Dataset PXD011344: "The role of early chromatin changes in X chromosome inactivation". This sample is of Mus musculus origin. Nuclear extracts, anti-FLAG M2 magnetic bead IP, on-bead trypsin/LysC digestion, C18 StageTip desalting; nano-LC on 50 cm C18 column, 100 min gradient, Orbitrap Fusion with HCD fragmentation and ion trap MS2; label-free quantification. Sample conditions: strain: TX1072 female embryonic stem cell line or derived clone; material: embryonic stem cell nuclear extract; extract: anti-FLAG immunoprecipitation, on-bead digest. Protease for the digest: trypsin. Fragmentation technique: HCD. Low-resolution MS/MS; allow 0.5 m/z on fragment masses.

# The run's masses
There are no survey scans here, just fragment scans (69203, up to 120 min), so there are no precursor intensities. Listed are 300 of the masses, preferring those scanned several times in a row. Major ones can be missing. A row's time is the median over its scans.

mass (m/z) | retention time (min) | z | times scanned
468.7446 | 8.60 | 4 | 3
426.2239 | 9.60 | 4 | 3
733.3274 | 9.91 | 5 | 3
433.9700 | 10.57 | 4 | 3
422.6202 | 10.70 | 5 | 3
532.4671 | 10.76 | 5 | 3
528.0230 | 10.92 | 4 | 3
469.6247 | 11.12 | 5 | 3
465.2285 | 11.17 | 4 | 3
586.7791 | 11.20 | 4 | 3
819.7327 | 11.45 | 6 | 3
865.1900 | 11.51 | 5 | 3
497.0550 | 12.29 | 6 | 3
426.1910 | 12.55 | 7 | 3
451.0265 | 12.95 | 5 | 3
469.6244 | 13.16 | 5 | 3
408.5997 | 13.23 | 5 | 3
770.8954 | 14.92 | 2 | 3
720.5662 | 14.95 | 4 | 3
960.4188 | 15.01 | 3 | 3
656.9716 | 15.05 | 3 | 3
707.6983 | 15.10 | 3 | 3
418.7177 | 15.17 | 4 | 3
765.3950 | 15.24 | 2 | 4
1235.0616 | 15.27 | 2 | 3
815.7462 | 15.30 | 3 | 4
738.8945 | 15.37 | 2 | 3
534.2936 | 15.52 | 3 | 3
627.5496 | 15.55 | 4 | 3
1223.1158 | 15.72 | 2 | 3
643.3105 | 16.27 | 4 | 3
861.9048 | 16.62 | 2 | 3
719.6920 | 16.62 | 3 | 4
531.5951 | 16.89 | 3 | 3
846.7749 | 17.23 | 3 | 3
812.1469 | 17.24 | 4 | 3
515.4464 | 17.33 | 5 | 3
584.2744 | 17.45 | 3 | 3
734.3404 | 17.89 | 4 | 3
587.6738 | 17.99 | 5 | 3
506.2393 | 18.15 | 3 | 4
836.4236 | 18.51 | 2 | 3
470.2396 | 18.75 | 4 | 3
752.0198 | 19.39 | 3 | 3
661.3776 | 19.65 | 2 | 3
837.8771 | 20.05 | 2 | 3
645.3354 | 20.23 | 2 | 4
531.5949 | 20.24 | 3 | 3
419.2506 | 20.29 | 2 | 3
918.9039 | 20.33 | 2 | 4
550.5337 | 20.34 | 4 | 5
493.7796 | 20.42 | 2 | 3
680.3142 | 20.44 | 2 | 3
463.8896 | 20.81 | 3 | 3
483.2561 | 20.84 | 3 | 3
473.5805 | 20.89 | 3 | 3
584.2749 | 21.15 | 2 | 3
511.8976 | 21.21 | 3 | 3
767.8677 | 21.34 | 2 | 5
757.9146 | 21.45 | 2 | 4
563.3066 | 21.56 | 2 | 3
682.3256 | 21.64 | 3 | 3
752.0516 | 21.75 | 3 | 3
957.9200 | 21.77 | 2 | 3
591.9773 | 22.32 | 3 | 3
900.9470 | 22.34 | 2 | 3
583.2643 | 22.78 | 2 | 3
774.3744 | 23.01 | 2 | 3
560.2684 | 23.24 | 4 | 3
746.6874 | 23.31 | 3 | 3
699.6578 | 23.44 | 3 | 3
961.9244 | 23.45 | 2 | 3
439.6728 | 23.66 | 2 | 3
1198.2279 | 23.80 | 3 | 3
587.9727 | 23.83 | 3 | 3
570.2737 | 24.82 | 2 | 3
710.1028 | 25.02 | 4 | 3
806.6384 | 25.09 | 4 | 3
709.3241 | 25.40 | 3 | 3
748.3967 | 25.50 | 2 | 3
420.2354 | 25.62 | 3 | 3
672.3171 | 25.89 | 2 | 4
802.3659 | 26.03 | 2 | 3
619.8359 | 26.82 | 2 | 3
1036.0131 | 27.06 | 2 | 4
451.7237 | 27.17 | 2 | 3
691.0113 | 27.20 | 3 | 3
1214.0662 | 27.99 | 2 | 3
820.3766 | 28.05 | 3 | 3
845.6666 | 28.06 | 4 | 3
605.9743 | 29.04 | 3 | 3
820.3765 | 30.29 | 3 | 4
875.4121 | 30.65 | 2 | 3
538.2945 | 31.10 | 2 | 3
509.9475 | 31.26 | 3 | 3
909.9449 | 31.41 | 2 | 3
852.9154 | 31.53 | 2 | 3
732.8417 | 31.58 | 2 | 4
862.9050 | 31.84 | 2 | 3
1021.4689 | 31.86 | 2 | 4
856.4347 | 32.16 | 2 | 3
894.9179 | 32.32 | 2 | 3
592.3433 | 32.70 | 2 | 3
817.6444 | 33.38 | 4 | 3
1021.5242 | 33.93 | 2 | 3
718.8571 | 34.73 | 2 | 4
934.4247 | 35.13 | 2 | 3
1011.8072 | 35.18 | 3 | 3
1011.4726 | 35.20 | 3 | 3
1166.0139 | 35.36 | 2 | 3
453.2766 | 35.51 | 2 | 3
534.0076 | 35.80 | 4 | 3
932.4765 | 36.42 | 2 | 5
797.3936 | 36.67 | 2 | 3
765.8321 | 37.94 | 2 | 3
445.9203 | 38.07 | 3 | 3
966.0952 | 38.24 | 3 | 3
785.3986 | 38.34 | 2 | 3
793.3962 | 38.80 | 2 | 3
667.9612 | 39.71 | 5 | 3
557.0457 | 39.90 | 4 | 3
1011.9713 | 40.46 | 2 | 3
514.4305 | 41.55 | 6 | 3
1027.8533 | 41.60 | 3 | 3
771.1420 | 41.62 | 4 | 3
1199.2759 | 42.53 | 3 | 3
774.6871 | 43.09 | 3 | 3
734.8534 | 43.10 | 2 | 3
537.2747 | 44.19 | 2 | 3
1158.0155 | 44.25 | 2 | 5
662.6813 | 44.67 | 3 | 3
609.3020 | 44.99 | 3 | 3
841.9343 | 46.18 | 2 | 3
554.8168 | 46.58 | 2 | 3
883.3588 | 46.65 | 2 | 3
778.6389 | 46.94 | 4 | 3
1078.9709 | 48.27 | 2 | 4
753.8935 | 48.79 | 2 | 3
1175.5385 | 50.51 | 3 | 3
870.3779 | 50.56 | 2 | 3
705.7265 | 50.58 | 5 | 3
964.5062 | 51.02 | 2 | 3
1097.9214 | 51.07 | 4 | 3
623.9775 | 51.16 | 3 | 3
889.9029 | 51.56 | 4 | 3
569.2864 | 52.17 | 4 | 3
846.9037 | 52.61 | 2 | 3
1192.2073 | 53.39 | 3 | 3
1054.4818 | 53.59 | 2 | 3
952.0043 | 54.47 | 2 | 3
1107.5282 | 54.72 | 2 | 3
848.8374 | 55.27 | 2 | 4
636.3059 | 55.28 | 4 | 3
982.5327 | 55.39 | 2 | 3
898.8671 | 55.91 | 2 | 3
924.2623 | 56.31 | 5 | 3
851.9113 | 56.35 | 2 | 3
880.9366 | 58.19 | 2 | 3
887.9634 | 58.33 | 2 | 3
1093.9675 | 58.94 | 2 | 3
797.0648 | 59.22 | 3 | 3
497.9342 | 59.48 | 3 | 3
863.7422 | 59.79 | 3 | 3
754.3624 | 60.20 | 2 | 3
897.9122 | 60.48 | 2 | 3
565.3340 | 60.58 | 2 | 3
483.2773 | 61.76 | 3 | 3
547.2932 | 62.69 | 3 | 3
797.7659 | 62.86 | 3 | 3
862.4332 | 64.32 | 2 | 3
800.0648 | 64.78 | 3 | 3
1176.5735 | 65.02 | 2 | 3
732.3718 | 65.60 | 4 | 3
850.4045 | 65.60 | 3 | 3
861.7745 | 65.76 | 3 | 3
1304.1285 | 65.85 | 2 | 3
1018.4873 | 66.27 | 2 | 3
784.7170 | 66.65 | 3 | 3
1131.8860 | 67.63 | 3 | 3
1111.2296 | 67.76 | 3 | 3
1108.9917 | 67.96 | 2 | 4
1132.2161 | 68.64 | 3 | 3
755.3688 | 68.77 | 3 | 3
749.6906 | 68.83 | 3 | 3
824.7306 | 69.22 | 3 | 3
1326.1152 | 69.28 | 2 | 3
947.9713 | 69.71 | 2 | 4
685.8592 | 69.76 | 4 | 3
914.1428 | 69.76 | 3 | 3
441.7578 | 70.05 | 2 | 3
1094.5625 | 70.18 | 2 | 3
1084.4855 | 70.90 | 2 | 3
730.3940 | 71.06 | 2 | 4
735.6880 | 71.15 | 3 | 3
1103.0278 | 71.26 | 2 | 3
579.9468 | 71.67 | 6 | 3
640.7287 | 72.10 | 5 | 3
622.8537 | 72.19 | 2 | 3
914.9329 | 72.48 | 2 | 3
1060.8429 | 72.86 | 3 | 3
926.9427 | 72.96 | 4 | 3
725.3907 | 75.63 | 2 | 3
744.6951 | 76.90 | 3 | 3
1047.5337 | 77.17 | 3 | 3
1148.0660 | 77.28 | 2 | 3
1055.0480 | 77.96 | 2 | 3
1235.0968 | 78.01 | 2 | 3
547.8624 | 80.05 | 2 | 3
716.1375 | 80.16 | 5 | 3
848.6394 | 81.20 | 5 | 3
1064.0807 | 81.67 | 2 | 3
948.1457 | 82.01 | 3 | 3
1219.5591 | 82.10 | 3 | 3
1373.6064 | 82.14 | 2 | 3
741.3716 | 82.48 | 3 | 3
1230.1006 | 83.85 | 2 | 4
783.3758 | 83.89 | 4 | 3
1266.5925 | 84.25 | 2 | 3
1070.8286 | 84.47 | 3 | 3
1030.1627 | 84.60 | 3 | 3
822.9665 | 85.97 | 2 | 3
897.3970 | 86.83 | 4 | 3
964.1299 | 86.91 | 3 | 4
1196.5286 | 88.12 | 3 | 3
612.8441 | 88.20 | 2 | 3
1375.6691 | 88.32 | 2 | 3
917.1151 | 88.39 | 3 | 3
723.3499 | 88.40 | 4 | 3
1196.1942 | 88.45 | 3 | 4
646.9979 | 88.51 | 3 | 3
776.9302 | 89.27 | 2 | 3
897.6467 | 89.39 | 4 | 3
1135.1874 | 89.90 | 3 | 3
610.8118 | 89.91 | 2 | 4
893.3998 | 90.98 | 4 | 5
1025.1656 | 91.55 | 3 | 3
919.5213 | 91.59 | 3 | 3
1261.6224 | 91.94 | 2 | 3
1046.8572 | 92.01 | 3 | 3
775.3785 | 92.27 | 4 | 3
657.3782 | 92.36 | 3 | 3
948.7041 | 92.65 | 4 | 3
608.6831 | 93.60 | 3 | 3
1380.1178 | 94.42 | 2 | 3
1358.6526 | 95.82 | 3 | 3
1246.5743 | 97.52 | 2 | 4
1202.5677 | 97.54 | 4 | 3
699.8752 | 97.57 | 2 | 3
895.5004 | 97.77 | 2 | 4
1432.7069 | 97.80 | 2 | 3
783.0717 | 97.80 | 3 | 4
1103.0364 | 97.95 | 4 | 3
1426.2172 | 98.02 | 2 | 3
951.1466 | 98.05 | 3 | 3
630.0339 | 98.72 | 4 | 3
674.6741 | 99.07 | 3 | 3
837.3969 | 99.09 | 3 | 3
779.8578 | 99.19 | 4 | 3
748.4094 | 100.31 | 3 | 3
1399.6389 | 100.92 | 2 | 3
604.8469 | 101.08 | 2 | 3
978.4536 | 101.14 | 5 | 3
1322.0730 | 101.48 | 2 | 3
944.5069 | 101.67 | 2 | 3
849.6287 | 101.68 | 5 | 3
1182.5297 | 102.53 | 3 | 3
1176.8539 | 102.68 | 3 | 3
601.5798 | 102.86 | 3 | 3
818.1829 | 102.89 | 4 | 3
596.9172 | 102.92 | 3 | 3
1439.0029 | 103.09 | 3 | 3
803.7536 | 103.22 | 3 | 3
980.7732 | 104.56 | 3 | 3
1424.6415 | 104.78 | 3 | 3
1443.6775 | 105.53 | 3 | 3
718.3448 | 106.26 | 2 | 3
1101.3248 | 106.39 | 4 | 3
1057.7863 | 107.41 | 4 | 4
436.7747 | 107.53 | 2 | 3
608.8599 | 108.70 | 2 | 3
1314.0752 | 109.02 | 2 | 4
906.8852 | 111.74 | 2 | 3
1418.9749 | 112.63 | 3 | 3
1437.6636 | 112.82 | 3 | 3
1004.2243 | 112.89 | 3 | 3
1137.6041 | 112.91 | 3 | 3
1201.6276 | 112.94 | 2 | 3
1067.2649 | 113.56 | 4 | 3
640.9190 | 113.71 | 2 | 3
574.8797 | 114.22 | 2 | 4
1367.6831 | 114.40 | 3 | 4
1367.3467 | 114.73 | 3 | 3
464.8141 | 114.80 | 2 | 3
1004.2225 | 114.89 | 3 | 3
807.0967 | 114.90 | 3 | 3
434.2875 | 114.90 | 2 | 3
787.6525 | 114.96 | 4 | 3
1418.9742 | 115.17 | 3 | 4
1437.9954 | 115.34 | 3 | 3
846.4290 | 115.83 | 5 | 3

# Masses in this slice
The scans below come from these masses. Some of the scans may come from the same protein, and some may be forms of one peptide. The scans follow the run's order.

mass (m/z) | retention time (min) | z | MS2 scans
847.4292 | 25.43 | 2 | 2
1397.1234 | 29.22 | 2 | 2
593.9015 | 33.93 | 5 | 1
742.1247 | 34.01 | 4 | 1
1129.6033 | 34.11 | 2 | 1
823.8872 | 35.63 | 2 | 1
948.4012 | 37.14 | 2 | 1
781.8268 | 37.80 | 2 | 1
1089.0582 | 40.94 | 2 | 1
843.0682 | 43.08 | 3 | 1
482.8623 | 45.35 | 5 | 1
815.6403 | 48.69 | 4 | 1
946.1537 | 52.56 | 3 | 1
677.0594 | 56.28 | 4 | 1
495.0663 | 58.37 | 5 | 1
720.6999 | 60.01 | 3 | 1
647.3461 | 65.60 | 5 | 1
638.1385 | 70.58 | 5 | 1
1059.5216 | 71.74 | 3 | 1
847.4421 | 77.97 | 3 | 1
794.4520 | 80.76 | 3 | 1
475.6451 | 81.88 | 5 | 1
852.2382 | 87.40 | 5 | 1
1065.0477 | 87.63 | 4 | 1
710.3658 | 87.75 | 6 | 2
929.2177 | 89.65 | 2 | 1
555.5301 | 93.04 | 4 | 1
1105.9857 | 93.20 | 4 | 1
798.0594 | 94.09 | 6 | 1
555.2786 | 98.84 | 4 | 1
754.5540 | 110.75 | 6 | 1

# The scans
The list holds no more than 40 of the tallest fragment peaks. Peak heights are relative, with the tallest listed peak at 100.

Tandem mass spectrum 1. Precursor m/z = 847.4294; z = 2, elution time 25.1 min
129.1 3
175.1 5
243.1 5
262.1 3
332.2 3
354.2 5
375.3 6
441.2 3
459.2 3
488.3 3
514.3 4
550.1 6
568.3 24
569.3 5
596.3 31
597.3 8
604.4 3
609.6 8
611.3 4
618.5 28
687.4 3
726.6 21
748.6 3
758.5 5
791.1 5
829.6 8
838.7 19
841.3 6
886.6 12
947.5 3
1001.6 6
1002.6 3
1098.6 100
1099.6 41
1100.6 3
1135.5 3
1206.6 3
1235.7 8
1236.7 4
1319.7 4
Likeliest peptide: LESEHPDQAQAILSR (prob. 99%)
Fragment matches:
  175.1 y1
  243.1 b2
  262.1 y2
  375.3 y3
  441.2 b4-H2O
  459.2 b4
  488.3 y4
  568.3 a5
  596.3 b5
  597.3 b5+i
  618.5 y11(2+)
  687.4 y6
  726.6 y13(2+)
  758.5 y7
  791.1 y14(2+)
  838.7 precursor-H2O(2+)
  886.6 y8
  1001.6 y9
  1002.6 y9+i
  1098.6 y10
  1099.6 y10+i
  1135.5 b10
  1206.6 b11
  1235.7 y11
  1236.7 y11+i
  1319.7 b12

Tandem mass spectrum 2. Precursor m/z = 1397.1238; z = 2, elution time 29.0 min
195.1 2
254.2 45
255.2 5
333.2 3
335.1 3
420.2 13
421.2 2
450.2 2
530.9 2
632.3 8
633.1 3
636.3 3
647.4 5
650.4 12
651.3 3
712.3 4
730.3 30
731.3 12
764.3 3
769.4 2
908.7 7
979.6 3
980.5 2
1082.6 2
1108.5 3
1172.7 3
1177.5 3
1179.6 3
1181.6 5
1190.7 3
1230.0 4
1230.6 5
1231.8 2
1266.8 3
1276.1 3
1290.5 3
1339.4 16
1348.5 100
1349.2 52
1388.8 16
Likeliest peptide: no confident match

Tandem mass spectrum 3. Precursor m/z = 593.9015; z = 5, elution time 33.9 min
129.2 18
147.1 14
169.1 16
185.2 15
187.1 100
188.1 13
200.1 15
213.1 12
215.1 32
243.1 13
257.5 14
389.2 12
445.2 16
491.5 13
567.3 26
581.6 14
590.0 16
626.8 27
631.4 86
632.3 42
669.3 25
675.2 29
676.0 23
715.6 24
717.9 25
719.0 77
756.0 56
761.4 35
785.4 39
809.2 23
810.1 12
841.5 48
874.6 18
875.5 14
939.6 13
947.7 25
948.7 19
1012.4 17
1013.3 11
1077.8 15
Likeliest peptide: TLETPAAQMEGFLNRKHEWEAHNKK (prob. 99%)
Fragment matches:
  147.1 y1
  187.1 a2
  215.1 b2
  389.2 y3
  445.2 b4
  590.0 y9(2+)
  675.2 y16(3+)
  719.0 y17(3+)
  761.4 y18(3+)
  785.4 y19(3+)
  841.5 y21(3+)
  947.7 y15(2+)
  1012.4 y16(2+)
  1077.8 y17(2+)

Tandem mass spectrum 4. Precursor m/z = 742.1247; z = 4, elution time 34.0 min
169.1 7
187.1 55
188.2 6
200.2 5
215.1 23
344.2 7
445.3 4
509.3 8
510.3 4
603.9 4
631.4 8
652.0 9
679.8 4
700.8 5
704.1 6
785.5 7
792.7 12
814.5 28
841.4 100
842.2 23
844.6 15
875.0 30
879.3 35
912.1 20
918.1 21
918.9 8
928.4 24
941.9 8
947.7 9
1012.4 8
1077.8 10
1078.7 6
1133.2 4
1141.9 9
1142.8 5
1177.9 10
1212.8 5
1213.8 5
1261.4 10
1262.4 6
Same neutral mass as scan 3, at another charge and at about the same time. Recurring here: that scan's b2, b4, y15(2+), y16(2+), y17(2+) and y21(3+).
Likeliest peptide: TLETPAAQMEGFLNRKHEWEAHNKK (prob. 99%)
Fragment matches:
  187.1 a2
  215.1 b2
  344.2 b3
  445.3 b4
  509.3 y4-NH3
  841.4 y21(3+)
  875.0 y22(3+)
  918.1 y23(3+)
  947.7 y15(2+)
  1012.4 y16(2+)
  1077.8 y17(2+)
  1141.9 y18(2+)
  1212.8 y20(2+)
  1261.4 y21(2+)

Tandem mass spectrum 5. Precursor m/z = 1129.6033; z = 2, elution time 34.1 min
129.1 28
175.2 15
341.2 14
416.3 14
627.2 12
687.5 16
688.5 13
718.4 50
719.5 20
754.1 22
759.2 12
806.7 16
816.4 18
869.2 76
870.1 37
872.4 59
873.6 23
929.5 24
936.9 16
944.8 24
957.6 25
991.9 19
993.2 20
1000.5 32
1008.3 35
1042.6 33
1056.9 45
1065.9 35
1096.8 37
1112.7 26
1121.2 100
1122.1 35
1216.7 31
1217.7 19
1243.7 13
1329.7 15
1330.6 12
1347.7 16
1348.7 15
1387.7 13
Likeliest peptide: IEKEGMQLISEKPETEAVVK (prob. 99%)
Fragment matches:
  129.1 y1-H2O
  416.3 y4
  816.4 b7
  872.4 y8
  873.6 y8+i
  929.5 b8
  944.8 y17(2+)
  957.6 b17(2+)
  1000.5 y9
  1042.6 b9
  1112.7 b10-NH3 or y10-NH3
  1216.7 y11
  1217.7 y11+i
  1329.7 y12
  1330.6 y12+i

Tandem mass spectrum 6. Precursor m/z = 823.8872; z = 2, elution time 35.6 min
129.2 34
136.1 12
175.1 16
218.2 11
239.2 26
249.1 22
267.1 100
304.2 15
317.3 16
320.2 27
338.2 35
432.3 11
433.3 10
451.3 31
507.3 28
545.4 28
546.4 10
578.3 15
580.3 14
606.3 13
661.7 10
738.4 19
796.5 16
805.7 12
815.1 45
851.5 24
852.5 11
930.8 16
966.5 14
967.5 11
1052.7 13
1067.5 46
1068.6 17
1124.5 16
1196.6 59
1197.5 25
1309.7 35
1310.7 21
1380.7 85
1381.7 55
Likeliest peptide: HEAIETDIAAYEER (prob. 99%)
Fragment matches:
  136.1 Imm-Y
  175.1 y1
  239.2 a2
  249.1 b2-H2O
  267.1 b2
  304.2 y2
  320.2 b3-H2O
  338.2 b3
  433.3 y3 or b4-H2O
  451.3 b4
  578.3 y4-H2O
  580.3 b5
  738.4 y6
  796.5 b7
  815.1 precursor-H2O(2+)
  851.5 y7
  852.5 y7+i
  966.5 y8
  967.5 y8+i
  1067.5 y9
  1068.6 y9+i
  1196.6 y10
  1197.5 y10+i
  1309.7 y11
  1310.7 y11+i
  1380.7 y12
  1381.7 y12+i

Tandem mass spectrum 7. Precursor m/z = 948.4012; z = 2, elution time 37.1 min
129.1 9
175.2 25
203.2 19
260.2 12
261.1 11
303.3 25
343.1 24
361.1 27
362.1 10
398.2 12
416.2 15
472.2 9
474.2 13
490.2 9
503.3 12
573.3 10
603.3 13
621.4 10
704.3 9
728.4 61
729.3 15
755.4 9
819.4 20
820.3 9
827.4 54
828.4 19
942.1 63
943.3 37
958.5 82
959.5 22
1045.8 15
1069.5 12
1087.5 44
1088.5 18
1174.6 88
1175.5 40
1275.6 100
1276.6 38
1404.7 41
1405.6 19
Likeliest peptide: MAGTMETSEMVN[Ammonia-loss]GAAEQR (prob. 70%)
Fragment matches:
  175.2 y1 or a2
  203.2 b2
  260.2 b3
  303.3 y2
  343.1 b4-H2O
  361.1 b4
  474.2 b5-H2O
  503.3 y4
  603.3 b6-H2O
  621.4 b6
  704.3 b7-H2O
  728.4 y7
  729.3 y7+i
  827.4 y8
  828.4 y8+i
  958.5 y9
  959.5 y9+i
  1069.5 b10 or y10-H2O
  1087.5 y10
  1088.5 y10+i
  1174.6 y11
  1175.5 y11+i
  1275.6 y12
  1276.6 y12+i
  1404.7 y13
  1405.6 y13+i

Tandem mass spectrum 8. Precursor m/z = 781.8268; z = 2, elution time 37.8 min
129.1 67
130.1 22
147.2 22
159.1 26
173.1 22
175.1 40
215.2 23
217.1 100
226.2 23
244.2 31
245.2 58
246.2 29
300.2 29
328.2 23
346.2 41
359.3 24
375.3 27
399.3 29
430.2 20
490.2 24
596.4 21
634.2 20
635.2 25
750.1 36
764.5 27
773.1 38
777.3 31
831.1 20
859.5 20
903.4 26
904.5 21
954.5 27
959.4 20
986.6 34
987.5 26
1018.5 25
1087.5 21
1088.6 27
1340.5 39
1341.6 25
Likeliest peptide: MLTAQDM[Dioxidation]SYDEAR (prob. 90%)
Fragment matches:
  175.1 y1
  217.1 a2
  245.2 b2
  246.2 y2
  328.2 b3-H2O
  346.2 b3
  375.3 y3
  399.3 b4-H2O
  490.2 y4
  773.1 precursor-H2O(2+)
  903.4 y7
  1018.5 y8

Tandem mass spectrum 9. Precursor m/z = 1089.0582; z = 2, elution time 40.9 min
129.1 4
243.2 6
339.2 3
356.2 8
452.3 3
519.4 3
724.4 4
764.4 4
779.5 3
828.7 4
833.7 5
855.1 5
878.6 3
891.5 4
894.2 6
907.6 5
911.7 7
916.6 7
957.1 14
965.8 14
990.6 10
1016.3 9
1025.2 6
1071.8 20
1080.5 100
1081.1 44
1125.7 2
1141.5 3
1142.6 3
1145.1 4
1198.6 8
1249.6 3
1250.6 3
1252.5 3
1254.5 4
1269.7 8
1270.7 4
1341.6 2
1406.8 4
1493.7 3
Likeliest peptide: QNLLSQSHAYQQFLRDTK (prob. 99%)
Fragment matches:
  129.1 y1-H2O
  243.2 b2
  339.2 b3-NH3
  356.2 b3
  452.3 b4-NH3
  519.4 y4
  779.5 y6
  855.1 y14(2+)
  891.5 b8-NH3
  907.6 y7
  911.7 y15(2+)
  965.8 b16(2+)
  1016.3 b17(2+) or y17-H2O(2+)
  1025.2 y17(2+)
  1080.5 precursor-H2O(2+)
  1125.7 b10-NH3
  1142.6 b10
  1198.6 y9
  1269.7 y10
  1270.7 b11
  1406.8 y11
  1493.7 y12

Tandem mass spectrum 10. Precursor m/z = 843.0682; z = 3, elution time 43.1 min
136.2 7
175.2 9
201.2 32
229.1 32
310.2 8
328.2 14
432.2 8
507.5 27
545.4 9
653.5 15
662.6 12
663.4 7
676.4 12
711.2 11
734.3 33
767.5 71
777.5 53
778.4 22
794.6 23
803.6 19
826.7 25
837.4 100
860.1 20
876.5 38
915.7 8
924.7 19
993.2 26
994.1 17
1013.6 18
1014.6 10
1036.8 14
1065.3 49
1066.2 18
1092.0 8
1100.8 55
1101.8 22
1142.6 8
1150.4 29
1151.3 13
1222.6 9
Likeliest peptide: EVVAGSHELGQDYEHVTMLQER (prob. 99%)
Fragment matches:
  136.2 Imm-Y
  175.2 y1
  201.2 a2
  229.1 b2
  310.2 b3-H2O
  328.2 b3
  432.2 y3
  507.5 y8(2+)
  545.4 y4 or b11-H2O(2+)
  653.5 y10(2+)
  662.6 y16(3+)
  676.4 y5
  711.2 y11(2+)
  734.3 y19(3+)
  767.5 y20(3+)
  777.5 y6
  778.4 y6+i
  803.6 y13(2+)
  826.7 b15(2+)
  837.4 precursor-H2O(3+)
  860.1 y14(2+)
  876.5 y7
  915.7 y15-H2O(2+)
  924.7 y15(2+)
  993.2 y16(2+)
  1013.6 y8
  1014.6 y8+i
  1036.8 y17(2+)
  1065.3 y18(2+)
  1100.8 y19(2+)
  1142.6 y9
  1150.4 y20(2+)
  1222.6 b12

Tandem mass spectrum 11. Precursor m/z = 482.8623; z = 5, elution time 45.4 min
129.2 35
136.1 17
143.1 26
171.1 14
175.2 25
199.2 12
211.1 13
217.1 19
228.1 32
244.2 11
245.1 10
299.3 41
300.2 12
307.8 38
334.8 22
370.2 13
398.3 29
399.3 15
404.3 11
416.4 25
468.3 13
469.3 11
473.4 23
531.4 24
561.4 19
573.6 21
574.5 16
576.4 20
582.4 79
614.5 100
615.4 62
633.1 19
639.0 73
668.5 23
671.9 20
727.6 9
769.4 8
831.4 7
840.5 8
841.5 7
Likeliest peptide: VQAVVAVARELEAENYHDIKR (prob. 99%)
Fragment matches:
  136.1 Imm-Y
  175.2 y1
  211.1 b2-NH3
  228.1 b2
  299.3 b3
  398.3 b4
  416.4 y3
  473.4 y7(2+)
  531.4 y4
  573.6 y9(2+)
  582.4 y14(3+)
  639.0 y16(3+)
  668.5 y5
  671.9 y17(3+)
  831.4 y6

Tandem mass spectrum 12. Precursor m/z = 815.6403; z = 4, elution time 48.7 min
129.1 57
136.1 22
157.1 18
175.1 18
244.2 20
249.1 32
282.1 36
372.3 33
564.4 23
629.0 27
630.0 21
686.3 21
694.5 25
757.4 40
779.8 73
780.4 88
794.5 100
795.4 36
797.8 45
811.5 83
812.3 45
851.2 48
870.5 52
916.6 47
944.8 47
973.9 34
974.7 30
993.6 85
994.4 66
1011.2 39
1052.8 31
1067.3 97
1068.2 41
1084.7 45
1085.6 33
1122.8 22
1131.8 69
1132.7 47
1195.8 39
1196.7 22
Likeliest peptide: SGHFEQAIKEGEDMIAEEHFGSEKIRER (prob. 99%)
Fragment matches:
  157.1 y1-H2O
  175.1 y1
  282.1 b3
  564.4 b10(2+)
  686.3 b6
  694.5 y11(2+)
  757.4 b7
  780.4 b14(2+)
  794.5 y13(2+)
  797.8 y20(3+)
  811.5 precursor-H2O(4+)
  851.2 y14(2+)
  870.5 b8
  916.6 y15(2+)
  944.8 y24(3+)
  973.9 y16(2+)
  993.6 y25(3+)
  1067.3 y18(2+)
  1122.8 y19-H2O(2+)
  1131.8 y19(2+)
  1195.8 y20(2+)

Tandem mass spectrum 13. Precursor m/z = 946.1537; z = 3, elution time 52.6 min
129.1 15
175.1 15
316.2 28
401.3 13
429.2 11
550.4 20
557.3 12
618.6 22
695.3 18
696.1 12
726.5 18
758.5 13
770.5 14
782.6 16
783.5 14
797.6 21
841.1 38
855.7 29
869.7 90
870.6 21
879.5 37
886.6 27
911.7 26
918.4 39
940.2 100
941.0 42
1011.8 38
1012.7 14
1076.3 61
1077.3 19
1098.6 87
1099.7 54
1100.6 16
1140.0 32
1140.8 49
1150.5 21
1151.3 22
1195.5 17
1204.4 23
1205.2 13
Likeliest peptide: LSDLQKEAEKLESEHPDQAQAILSR isolated at M+1 (prob. 85%)
Fragment matches:
  175.1 y1
  316.2 b3
  401.3 a4
  429.2 b4
  557.3 b5
  618.6 y11(2+)
  726.5 y13(2+)
  758.5 y7
  841.1 y22(3+)
  869.7 b15(2+)
  879.5 y23(3+)
  886.6 y8
  911.7 y16(2+)
  918.4 b16(2+)
  940.2 precursor-H2O(3+)
  1011.8 y18(2+)
  1076.3 y19(2+)
  1098.6 y10
  1099.7 y10+i
  1140.0 y20(2+)
  1204.4 y21(2+)

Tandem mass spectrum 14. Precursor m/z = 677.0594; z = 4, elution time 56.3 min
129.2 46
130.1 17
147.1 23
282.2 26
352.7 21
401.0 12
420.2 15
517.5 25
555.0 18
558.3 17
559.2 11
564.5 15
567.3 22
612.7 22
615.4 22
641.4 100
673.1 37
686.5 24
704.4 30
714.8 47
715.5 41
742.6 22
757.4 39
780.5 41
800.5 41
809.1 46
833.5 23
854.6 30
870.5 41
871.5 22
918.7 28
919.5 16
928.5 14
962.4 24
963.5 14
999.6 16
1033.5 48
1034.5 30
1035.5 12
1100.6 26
Compared with scan 12, this peptide measures about 554.32 Da lighter. Shared peaks include that scan's b3, b7, b8, b10(2+) and b14(2+). Moved by the same mass, divided by the ion's charge: that scan's y13(2+) to 517.5 (y9(2+) here), y19(2+) to 854.6 (y15(2+) here), y20(2+) to 918.7 (y16(2+) here), y20(3+) to 612.7 (y16(3+) here), y25(3+) to 809.1 (y21(3+) here).
Likeliest peptide: SGHFEQAIKEGEDMIAEEHFGSEK (prob. 99%)
Fragment matches:
  129.2 y1-H2O
  147.1 y1
  282.2 b3
  352.7 y6(2+)
  420.2 y4
  517.5 y9(2+)
  558.3 b5
  564.5 b10(2+)
  567.3 y5
  612.7 y16(3+)
  704.4 y6
  714.8 b13(2+)
  757.4 b7
  780.5 b14(2+)
  809.1 y21(3+)
  833.5 y7
  854.6 y15(2+)
  870.5 b8
  871.5 b8+i
  918.7 y16(2+)
  962.4 y8
  963.5 y8+i
  1033.5 y9
  1034.5 y9+i

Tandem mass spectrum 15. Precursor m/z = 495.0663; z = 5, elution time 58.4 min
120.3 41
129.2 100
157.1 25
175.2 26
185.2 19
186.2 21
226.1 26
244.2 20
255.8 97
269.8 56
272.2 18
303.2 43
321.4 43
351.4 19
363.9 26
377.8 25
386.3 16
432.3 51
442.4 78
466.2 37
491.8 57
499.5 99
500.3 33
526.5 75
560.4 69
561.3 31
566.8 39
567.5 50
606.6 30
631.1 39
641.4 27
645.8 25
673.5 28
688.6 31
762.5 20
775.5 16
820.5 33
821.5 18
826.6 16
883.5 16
Likeliest peptide: MRIHCLENVDKALQFLKEQR (prob. 99%)
Fragment matches:
  120.3 Imm-F
  157.1 y1-H2O
  175.2 y1
  269.8 b4(2+)
  303.2 y2
  321.4 b5(2+)
  377.8 b6(2+)
  432.3 y3
  442.4 b7(2+)
  491.8 precursor-H2O(5+)
  499.5 b8(2+)
  560.4 y4
  561.3 y4+i
  606.6 b10(2+)
  631.1 y10(2+)
  641.4 b5
  673.5 y5
  688.6 y11(2+)
  762.5 b13(2+)
  820.5 y6
  821.5 y6+i
  826.6 b14(2+)
  883.5 b7

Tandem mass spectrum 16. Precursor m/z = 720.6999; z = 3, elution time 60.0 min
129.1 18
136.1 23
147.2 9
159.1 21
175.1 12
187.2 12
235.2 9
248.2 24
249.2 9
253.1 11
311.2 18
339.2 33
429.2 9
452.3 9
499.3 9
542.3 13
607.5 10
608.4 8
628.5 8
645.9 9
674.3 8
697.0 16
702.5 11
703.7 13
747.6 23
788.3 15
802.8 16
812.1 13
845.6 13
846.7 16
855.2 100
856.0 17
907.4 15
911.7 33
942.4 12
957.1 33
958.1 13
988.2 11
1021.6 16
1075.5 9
Compared with scan 9, this peptide measures about 17.02 Da lighter. The peaks in common include that scan's y7, y14(2+) and y15(2+). Moved by the same mass, divided by the ion's charge: that scan's b3 to 339.2, b16(2+) to 957.1.
Likeliest peptide: [Gln->pyro-Glu]-QNLLSQSHAYQQFLRDTK (prob. 90%)
Fragment matches:
  129.1 y1-H2O
  136.1 Imm-Y
  147.2 y1
  248.2 y2
  311.2 a3
  339.2 b3
  452.3 b4
  645.9 y16(3+)
  703.7 y11(2+)
  747.6 y12(2+)
  855.2 y14(2+)
  907.4 y7
  911.7 y15(2+)
  957.1 b16(2+)

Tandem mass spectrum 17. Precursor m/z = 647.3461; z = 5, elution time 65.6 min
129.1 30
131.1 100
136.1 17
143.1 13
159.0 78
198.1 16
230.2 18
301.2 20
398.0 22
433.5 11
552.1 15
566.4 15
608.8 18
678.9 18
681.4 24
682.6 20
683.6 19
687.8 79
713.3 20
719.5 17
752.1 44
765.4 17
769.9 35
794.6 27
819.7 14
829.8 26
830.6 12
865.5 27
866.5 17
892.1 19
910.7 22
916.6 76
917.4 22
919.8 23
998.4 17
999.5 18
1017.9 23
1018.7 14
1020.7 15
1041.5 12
Likeliest peptide: SAASGIPYHSEVPVSLKEAICEVALDYKKK (prob. 90%)
Fragment matches:
  129.1 y1-H2O
  131.1 a2
  136.1 Imm-Y
  159.0 b2
  230.2 b3
  398.0 y6(2+)
  433.5 y7(2+)
  566.4 y4
  678.9 y18(3+)
  681.4 y5
  794.6 y6
  819.7 y14(2+)
  829.8 y22(3+)
  865.5 y7
  866.5 y7+i
  916.6 y24(3+)
  919.8 y16(2+)
  1017.9 y18(2+)

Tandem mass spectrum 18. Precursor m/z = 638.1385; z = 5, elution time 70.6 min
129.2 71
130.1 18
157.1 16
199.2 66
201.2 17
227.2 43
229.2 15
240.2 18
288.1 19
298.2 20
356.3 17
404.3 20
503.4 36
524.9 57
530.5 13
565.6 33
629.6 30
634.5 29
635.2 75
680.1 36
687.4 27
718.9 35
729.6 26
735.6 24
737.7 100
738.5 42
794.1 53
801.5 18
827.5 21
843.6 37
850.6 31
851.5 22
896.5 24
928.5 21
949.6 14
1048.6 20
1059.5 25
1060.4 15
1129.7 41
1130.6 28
Likeliest peptide: EWLDKIEKEGMQLISEKPETEAVVKEK (prob. 90%)
Fragment matches:
  129.2 y1-H2O
  288.1 a2
  298.2 b2-H2O
  404.3 y3
  503.4 y4
  565.6 y10(2+)
  629.6 y11(2+)
  634.5 precursor-H2O(5+)
  737.7 y13(2+)
  794.1 y14(2+)
  850.6 y15(2+)
  896.5 b7-H2O
  1129.7 y10
  1130.6 y10+i

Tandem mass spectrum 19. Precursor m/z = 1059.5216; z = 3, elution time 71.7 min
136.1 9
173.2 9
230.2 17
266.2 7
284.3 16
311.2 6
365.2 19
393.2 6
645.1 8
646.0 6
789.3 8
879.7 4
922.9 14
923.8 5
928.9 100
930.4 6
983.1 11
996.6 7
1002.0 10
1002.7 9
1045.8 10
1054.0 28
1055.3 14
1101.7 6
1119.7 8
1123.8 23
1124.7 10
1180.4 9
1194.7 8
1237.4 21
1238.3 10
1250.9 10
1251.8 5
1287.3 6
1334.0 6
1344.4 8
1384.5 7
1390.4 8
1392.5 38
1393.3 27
Likeliest peptide: TAGYPNVNIHNFTTSWRDGMAFNALIHK isolated at M+1 (prob. 20%) / TAGYPNVNIHN[Deamidated]FTTSWRDGMAFNALIHK (prob. 10%)
Fragment matches (first sequence):
  136.1 Imm-Y
  173.2 b2
  230.2 b3
  266.2 y2-H2O
  284.3 y2
  365.2 a4
  393.2 b4
  922.9 y24-H2O(3+) or y24-NH3(3+)
  928.9 y24(3+)
  930.4 b9
  983.1 y25(3+)
  1002.0 y26(3+)
  1055.3 y18(2+)
  1101.7 y10
  1123.8 y19(2+)
  1180.4 y20(2+)
  1237.4 y21(2+)
  1334.0 b24(2+)
  1390.4 b25(2+)
  1392.5 y24(2+)

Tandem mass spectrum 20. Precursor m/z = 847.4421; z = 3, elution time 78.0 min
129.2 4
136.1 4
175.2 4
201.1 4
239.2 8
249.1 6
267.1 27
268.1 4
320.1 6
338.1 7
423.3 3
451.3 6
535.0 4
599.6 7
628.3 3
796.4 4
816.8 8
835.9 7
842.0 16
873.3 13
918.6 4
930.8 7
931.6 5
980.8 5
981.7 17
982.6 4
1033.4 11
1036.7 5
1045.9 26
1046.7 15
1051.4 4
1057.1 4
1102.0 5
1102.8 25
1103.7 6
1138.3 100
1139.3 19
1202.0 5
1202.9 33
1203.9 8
Compared with scan 6, this peptide measures about 893.54 Da heavier. Recurring here: scan 6's b2, b3, b4, b7 and y1.
Likeliest peptide: HEAIETDIAAYEERVQAVVAVAR (prob. 99%)
Fragment matches:
  136.1 Imm-Y
  175.2 y1
  239.2 a2
  249.1 b2-H2O
  267.1 b2
  320.1 b3-H2O
  338.1 b3
  423.3 a4
  451.3 b4
  535.0 y10(2+)
  796.4 b7
  816.8 y15(2+)
  873.3 y16(2+)
  930.8 y17(2+)
  1033.4 b10-H2O
  1036.7 y19-H2O(2+)
  1045.9 y19(2+)
  1051.4 b10
  1102.0 y20(2+)

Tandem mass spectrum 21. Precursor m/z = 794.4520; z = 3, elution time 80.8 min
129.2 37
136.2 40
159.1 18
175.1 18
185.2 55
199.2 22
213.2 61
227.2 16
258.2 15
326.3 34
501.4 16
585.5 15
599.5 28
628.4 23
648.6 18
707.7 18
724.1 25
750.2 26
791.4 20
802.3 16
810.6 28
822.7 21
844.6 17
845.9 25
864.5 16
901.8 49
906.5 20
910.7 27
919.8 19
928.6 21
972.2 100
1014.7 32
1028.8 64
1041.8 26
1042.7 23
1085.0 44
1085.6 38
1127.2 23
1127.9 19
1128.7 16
Likeliest peptide: VLLLSQDYGKHLLGVEDLLQK (prob. 99%)
Fragment matches:
  129.2 y1-H2O
  136.2 Imm-Y
  185.2 a2
  213.2 b2
  258.2 y2-NH3
  326.3 b3
  501.4 y4
  648.6 y17(3+)
  724.1 y19(3+)
  844.6 y7
  864.5 y15(2+)
  901.8 y8
  919.8 y16-H2O(2+)
  928.6 y16(2+)
  972.2 y17(2+)
  1014.7 y9
  1028.8 y18(2+)
  1085.0 y19(2+)
  1127.9 y10
  1128.7 y10+i

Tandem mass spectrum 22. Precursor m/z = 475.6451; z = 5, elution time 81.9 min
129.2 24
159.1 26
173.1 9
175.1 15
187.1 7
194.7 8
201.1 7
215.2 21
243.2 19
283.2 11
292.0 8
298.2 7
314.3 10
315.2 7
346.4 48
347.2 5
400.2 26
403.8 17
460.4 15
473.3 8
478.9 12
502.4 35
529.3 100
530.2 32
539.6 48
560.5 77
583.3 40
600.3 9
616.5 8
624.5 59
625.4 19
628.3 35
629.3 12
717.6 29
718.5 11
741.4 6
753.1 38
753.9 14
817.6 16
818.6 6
Likeliest peptide: RENEVLEAWKSLLDACEGRR (prob. 99%)
Fragment matches:
  129.2 a1
  159.1 Imm-W
  175.1 y1
  194.7 y3(2+)
  314.3 y2-NH3
  346.4 y6(2+)
  400.2 b3
  403.8 y7(2+)
  460.4 y8(2+)
  478.9 y12(3+)
  502.4 y13(3+)
  529.3 b4
  530.2 b4+i
  560.5 y10(2+)
  583.3 y15(3+)
  600.3 a5
  624.5 y11(2+)
  628.3 b5 or b10(2+)
  717.6 y12(2+)
  741.4 b6
  753.1 y13(2+)
  817.6 y14(2+)

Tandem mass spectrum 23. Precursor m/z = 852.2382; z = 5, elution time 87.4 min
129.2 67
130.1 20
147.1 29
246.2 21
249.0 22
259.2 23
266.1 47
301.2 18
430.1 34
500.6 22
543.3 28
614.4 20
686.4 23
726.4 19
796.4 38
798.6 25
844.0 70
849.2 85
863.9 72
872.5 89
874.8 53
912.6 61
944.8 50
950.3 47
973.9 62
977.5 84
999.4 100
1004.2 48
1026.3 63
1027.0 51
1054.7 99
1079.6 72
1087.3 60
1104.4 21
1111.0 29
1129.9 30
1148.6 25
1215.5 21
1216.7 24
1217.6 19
Compared with scan 5, this peptide measures about 1998.96 Da heavier. The peaks in common include that scan's y8, y11 and y17(2+).
Likeliest peptide: HQAFMAELASNKEWLDKIEKEGMQLISEKPETEAVVK (prob. 90%)
Fragment matches:
  129.2 y1-H2O
  147.1 y1
  246.2 y2
  266.1 b2
  500.6 b9(2+) or y9(2+)
  686.4 b6
  796.4 y21(3+)
  872.5 y8
  944.8 y17(2+)
  999.4 b9
  1111.0 y29(3+)
  1129.9 y20(2+)
  1148.6 y30(3+)
  1216.7 y11
  1217.6 y11+i

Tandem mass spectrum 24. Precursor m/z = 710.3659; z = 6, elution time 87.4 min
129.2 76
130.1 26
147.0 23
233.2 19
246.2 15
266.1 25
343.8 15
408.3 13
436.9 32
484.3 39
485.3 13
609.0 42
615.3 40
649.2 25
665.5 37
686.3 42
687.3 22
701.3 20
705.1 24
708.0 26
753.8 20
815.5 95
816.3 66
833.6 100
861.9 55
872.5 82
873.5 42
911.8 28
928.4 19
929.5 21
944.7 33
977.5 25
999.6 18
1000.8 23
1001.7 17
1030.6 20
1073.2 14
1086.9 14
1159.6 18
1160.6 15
The same neutral mass as scan 23, at another charge and at about the same time. Recurring here: scan 23's b2, b6, b9, y1, y2, y8 and y17(2+).
Likeliest peptide: HQAFMAELASNKEWLDKIEKEGMQLISEKPETEAVVK (prob. 99%)
Fragment matches:
  129.2 y1-H2O
  147.0 y1
  246.2 y2
  266.1 b2
  343.8 b6(2+)
  408.3 b7(2+)
  436.9 y8(2+)
  484.3 b4
  485.3 b4+i
  609.0 y11(2+)
  615.3 b5
  686.3 b6
  687.3 b6+i
  705.1 b18(3+)
  753.8 y20(3+)
  815.5 b7
  872.5 y8
  873.5 y8+i
  928.4 b8
  944.7 y17(2+)
  977.5 y25(3+)
  999.6 b9
  1000.8 y9 or b17(2+)
  1073.2 y19(2+)

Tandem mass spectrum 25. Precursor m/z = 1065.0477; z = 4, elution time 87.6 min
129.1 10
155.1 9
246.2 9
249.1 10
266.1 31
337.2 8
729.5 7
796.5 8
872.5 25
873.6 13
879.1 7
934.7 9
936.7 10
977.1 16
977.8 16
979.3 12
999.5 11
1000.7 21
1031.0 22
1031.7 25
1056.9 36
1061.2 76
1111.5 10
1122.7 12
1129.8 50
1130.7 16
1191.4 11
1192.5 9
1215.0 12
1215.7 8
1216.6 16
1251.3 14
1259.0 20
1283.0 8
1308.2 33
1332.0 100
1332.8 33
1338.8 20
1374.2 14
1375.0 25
The same neutral mass as scan 23, in a different charge state and at about the same time. Shared peaks include that scan's b2, b9, y2, y8, y11 and y21(3+).
Likeliest peptide: HQAFMAELASNKEWLDKIEKEGMQLISEKPETEAVVK (prob. 99%)
Fragment matches:
  129.1 y1-H2O
  246.2 y2
  249.1 b2-NH3
  266.1 b2
  337.2 b3
  729.5 b13(2+)
  796.5 y21(3+)
  872.5 y8
  873.6 y8+i
  879.1 b15(2+)
  936.7 b16(2+)
  977.1 b25(3+)
  999.5 b9
  1000.7 y9 or b17(2+)
  1056.9 b18(2+)
  1129.8 y10 or y20(2+)
  1191.4 y31(3+)
  1216.6 y11
  1251.3 y22(2+)
  1259.0 y33(3+)
  1374.2 y36(3+)

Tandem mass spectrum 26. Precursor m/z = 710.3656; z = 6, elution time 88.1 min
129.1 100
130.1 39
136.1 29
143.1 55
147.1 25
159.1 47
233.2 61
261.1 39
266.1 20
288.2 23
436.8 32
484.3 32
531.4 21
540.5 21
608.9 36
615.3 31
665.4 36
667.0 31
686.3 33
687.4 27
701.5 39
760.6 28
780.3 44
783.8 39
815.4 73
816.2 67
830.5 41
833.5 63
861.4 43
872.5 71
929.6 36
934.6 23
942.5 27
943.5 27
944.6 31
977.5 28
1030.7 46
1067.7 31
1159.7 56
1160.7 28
The same precursor as scan 24. Recurring here: scan 24's b6, b7, y1, y8, y8(2+), y11(2+), y17(2+) and y25(3+).
Likeliest peptide: HQAFMAELASNKEWLDKIEKEGMQLISEKPETEAVVK (prob. 90%)
Fragment matches:
  129.1 y1-H2O
  147.1 y1
  159.1 Imm-W
  266.1 b2
  436.8 y8(2+)
  484.3 b4
  608.9 y11(2+)
  615.3 b5
  686.3 b6
  815.4 b7
  872.5 y8
  934.6 y24(3+)
  944.6 y17(2+)
  977.5 y25(3+)

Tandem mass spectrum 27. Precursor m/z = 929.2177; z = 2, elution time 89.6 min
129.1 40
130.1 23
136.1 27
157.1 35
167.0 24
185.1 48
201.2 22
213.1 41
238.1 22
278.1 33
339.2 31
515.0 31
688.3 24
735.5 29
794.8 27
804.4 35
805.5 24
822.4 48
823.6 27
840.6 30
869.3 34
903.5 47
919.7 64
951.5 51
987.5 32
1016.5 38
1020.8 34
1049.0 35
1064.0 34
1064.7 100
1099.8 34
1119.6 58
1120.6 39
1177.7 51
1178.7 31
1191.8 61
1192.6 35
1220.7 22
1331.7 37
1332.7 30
Likeliest peptide: no confident match

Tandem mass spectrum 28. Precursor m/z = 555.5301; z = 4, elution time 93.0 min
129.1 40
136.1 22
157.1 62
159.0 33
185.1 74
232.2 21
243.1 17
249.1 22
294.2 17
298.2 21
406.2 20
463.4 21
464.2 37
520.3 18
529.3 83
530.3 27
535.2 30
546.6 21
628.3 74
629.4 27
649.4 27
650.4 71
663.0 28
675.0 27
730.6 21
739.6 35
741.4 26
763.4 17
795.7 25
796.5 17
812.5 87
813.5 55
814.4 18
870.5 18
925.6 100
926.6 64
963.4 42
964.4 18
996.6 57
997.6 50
Likeliest peptide: RENEVLEAWKSLLDACEGR isolated at M+1 (prob. 99%)
Fragment matches:
  129.1 a1
  157.1 y1-H2O
  159.0 Imm-W
  232.2 y2
  464.2 y4
  529.3 b4
  530.3 b4+i
  535.2 y5
  546.6 y10(2+)
  628.3 b5 or b10(2+)
  650.4 y6
  663.0 b11-H2O(2+) or b17(3+)
  675.0 y12(2+)
  739.6 y13(2+)
  741.4 b6
  763.4 y7
  795.7 y14(2+)
  870.5 b7
  963.4 y9
  964.4 y9+i

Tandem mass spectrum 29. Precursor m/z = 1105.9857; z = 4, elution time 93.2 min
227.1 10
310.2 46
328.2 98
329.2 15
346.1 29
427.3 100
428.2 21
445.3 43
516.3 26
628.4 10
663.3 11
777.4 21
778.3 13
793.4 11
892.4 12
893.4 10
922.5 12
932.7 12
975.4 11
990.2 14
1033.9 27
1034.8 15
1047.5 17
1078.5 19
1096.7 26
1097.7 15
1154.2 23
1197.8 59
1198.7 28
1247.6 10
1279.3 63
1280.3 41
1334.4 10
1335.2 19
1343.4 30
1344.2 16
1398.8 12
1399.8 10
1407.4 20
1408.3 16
Likeliest peptide: [Carbamyl]-TTTVATDYDNIEIQQQYSDVNNRWDVDDWDNENSSAR (prob. 35%)
Fragment matches:
  516.3 y5-H2O
  663.3 y6
  777.4 y7
  778.3 y7+i
  892.4 y8
  990.2 y16(2+)
  1078.5 y9
  1096.7 y18(2+)
  1154.2 y19(2+)
  1197.8 y20(2+)
  1279.3 y21(2+) or b22(2+)
  1343.4 y22(2+)
  1407.4 y23(2+) or y12

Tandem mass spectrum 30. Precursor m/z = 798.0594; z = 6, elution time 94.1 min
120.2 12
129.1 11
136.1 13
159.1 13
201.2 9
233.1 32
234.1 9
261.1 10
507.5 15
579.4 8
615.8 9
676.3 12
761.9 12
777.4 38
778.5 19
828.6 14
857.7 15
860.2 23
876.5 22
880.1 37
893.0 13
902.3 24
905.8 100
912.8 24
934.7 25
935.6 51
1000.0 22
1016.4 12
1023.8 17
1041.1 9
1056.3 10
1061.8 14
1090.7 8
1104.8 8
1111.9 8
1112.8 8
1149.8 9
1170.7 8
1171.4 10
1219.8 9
Likeliest peptide: LFQLNREVDDLEQWIAEREVVAGSHELGQDYEHVTMLQER isolated at M+1 (prob. 30%)
Fragment matches:
  120.2 Imm-F
  136.1 Imm-Y
  159.1 Imm-W
  233.1 a2
  261.1 b2
  507.5 y8(2+)
  615.8 b10(2+)
  676.3 y5
  777.4 y6
  778.5 y6+i
  860.2 y14(2+)
  876.5 y7
  1061.8 y27(3+)
  1149.8 y20(2+)

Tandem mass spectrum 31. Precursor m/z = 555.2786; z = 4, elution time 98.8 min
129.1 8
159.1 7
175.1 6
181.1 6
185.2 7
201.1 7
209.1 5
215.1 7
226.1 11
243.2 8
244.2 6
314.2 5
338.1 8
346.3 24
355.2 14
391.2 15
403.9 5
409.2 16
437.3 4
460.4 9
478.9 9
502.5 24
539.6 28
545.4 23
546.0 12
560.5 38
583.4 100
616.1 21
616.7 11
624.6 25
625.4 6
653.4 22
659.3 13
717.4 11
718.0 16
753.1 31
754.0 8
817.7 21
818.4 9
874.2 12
Relative to scan 22, this peptide measures about 156.10 Da lighter. Recurring here: that scan's y10(2+), y11(2+), y12(2+), y12(3+), y13(2+), y13(3+), y14(2+) and y15(3+).
Likeliest peptide: ENEVLEAWKSLLDACEGRR (prob. 99%)
Fragment matches:
  159.1 Imm-W
  175.1 y1
  226.1 b2-H2O
  314.2 y2-NH3
  346.3 y6(2+)
  355.2 b3-H2O
  403.9 y7(2+)
  460.4 y8(2+)
  478.9 y12(3+)
  502.5 y13(3+)
  545.4 y14(3+)
  560.5 y10(2+)
  583.4 y15(3+)
  616.1 y16(3+) or y11-NH3(2+)
  624.6 y11(2+)
  659.3 y17(3+)
  717.4 y12(2+)
  753.1 y13(2+)
  817.7 y14(2+)
  874.2 y15(2+)

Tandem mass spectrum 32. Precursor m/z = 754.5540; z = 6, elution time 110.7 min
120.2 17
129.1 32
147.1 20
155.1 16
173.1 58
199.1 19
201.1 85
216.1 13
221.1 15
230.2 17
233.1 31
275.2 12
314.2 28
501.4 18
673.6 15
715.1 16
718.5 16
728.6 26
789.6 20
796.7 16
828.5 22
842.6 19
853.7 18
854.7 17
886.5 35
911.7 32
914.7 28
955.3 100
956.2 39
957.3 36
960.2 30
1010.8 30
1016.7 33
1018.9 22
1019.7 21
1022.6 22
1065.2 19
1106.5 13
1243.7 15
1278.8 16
Likeliest peptide: AELFTQSCADLDKWLHGLESQIQSDDYGKDLTSVNILLKK (prob. 90%)
Fragment matches:
  120.2 Imm-F
  129.1 y1-H2O
  147.1 y1
  173.1 a2
  201.1 b2
  275.2 y2
  314.2 b3
  501.4 y4
  715.1 y13(2+)
  728.6 y6
  796.7 y14(2+)
  911.7 y16(2+)
  914.7 y8
  955.3 y17(2+)
  1243.7 y11 or b22(2+)

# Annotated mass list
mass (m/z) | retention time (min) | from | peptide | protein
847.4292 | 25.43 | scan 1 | LESEHPDQAQAILSR | Sptbn1
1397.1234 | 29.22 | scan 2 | unassigned | -
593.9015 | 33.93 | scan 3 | TLETPAAQMEGFLNRKHEWEAHNKK | Sptbn1
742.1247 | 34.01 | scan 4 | TLETPAAQMEGFLNRKHEWEAHNKK | Sptbn1
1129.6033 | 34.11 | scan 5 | IEKEGMQLISEKPETEAVVK | Sptbn1
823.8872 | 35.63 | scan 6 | HEAIETDIAAYEER | Sptbn1
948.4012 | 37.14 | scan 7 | MAGTMETSEMVN[Ammonia-loss]GAAEQR (uncertain) | Sptbn1, if the peptide is right
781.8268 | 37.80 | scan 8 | MLTAQDM[Dioxidation]SYDEAR | Sptbn1
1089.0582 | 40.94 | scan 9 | QNLLSQSHAYQQFLRDTK | Sptbn1
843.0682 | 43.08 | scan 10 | EVVAGSHELGQDYEHVTMLQER | Sptbn1
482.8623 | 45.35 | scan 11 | VQAVVAVARELEAENYHDIKR | Sptbn1
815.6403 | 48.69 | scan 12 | SGHFEQAIKEGEDMIAEEHFGSEKIRER | Sptbn1
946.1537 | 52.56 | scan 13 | LSDLQKEAEKLESEHPDQAQAILSR isolated at M+1 | Sptbn1
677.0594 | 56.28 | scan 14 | SGHFEQAIKEGEDMIAEEHFGSEK | Sptbn1
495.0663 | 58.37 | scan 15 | MRIHCLENVDKALQFLKEQR | Sptbn1 (or a close relative)
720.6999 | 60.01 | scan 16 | [Gln->pyro-Glu]-QNLLSQSHAYQQFLRDTK | Sptbn1
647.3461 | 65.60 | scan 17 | SAASGIPYHSEVPVSLKEAICEVALDYKKK | Sptbn1
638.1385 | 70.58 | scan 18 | EWLDKIEKEGMQLISEKPETEAVVKEK | Sptbn1
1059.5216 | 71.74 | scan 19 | TAGYPNVNIHNFTTSWRDGMAFNALIHK isolated at M+1 (only a guess) | Sptbn1, if the peptide is right
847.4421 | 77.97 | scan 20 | HEAIETDIAAYEERVQAVVAVAR | Sptbn1
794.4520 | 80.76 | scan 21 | VLLLSQDYGKHLLGVEDLLQK | Sptbn1
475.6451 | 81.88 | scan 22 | RENEVLEAWKSLLDACEGRR | Sptbn1
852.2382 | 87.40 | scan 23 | HQAFMAELASNKEWLDKIEKEGMQLISEKPETEAVVK | Sptbn1
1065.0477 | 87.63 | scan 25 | HQAFMAELASNKEWLDKIEKEGMQLISEKPETEAVVK | Sptbn1
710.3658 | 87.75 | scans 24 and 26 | HQAFMAELASNKEWLDKIEKEGMQLISEKPETEAVVK | Sptbn1
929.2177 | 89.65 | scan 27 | unassigned | -
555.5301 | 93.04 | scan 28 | RENEVLEAWKSLLDACEGR isolated at M+1 | Sptbn1
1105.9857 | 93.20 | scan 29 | [Carbamyl]-TTTVATDYDNIEIQQQYSDVNNRWDVDDWDNENSSAR (only a guess) | Sptbn1, if the peptide is right
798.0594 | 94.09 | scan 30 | LFQLNREVDDLEQWIAEREVVAGSHELGQDYEHVTMLQER isolated at M+1 (only a guess) | Sptbn1, if the peptide is right
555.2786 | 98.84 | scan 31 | ENEVLEAWKSLLDACEGRR | Sptbn1
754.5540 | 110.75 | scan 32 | AELFTQSCADLDKWLHGLESQIQSDDYGKDLTSVNILLKK | Sptbn1

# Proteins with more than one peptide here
- Scans 1, 3, 4, 5, 6, 8, 9, 10, 11, 12, 13, 14, 15, 16, 17, 18, 20, 21, 22, 23, 24, 25, 26, 28, 31 and 32: 21 peptides of Spectrin beta chain, non-erythrocytic 1 (Sptbn1, Q62261). These scans cover residues 108-127, 464-498, 549-569, 691-718, 1012-1036, 1162-1179, 1295-1307, 1316-1354, 1382-1421, 1718-1739, 1885-1904, 2191-2215 and 2241-2270 of its 2363 residues. 1 of the peptides could also come from a close relative. Scans 7, 19, 29 and 30 may belong here too.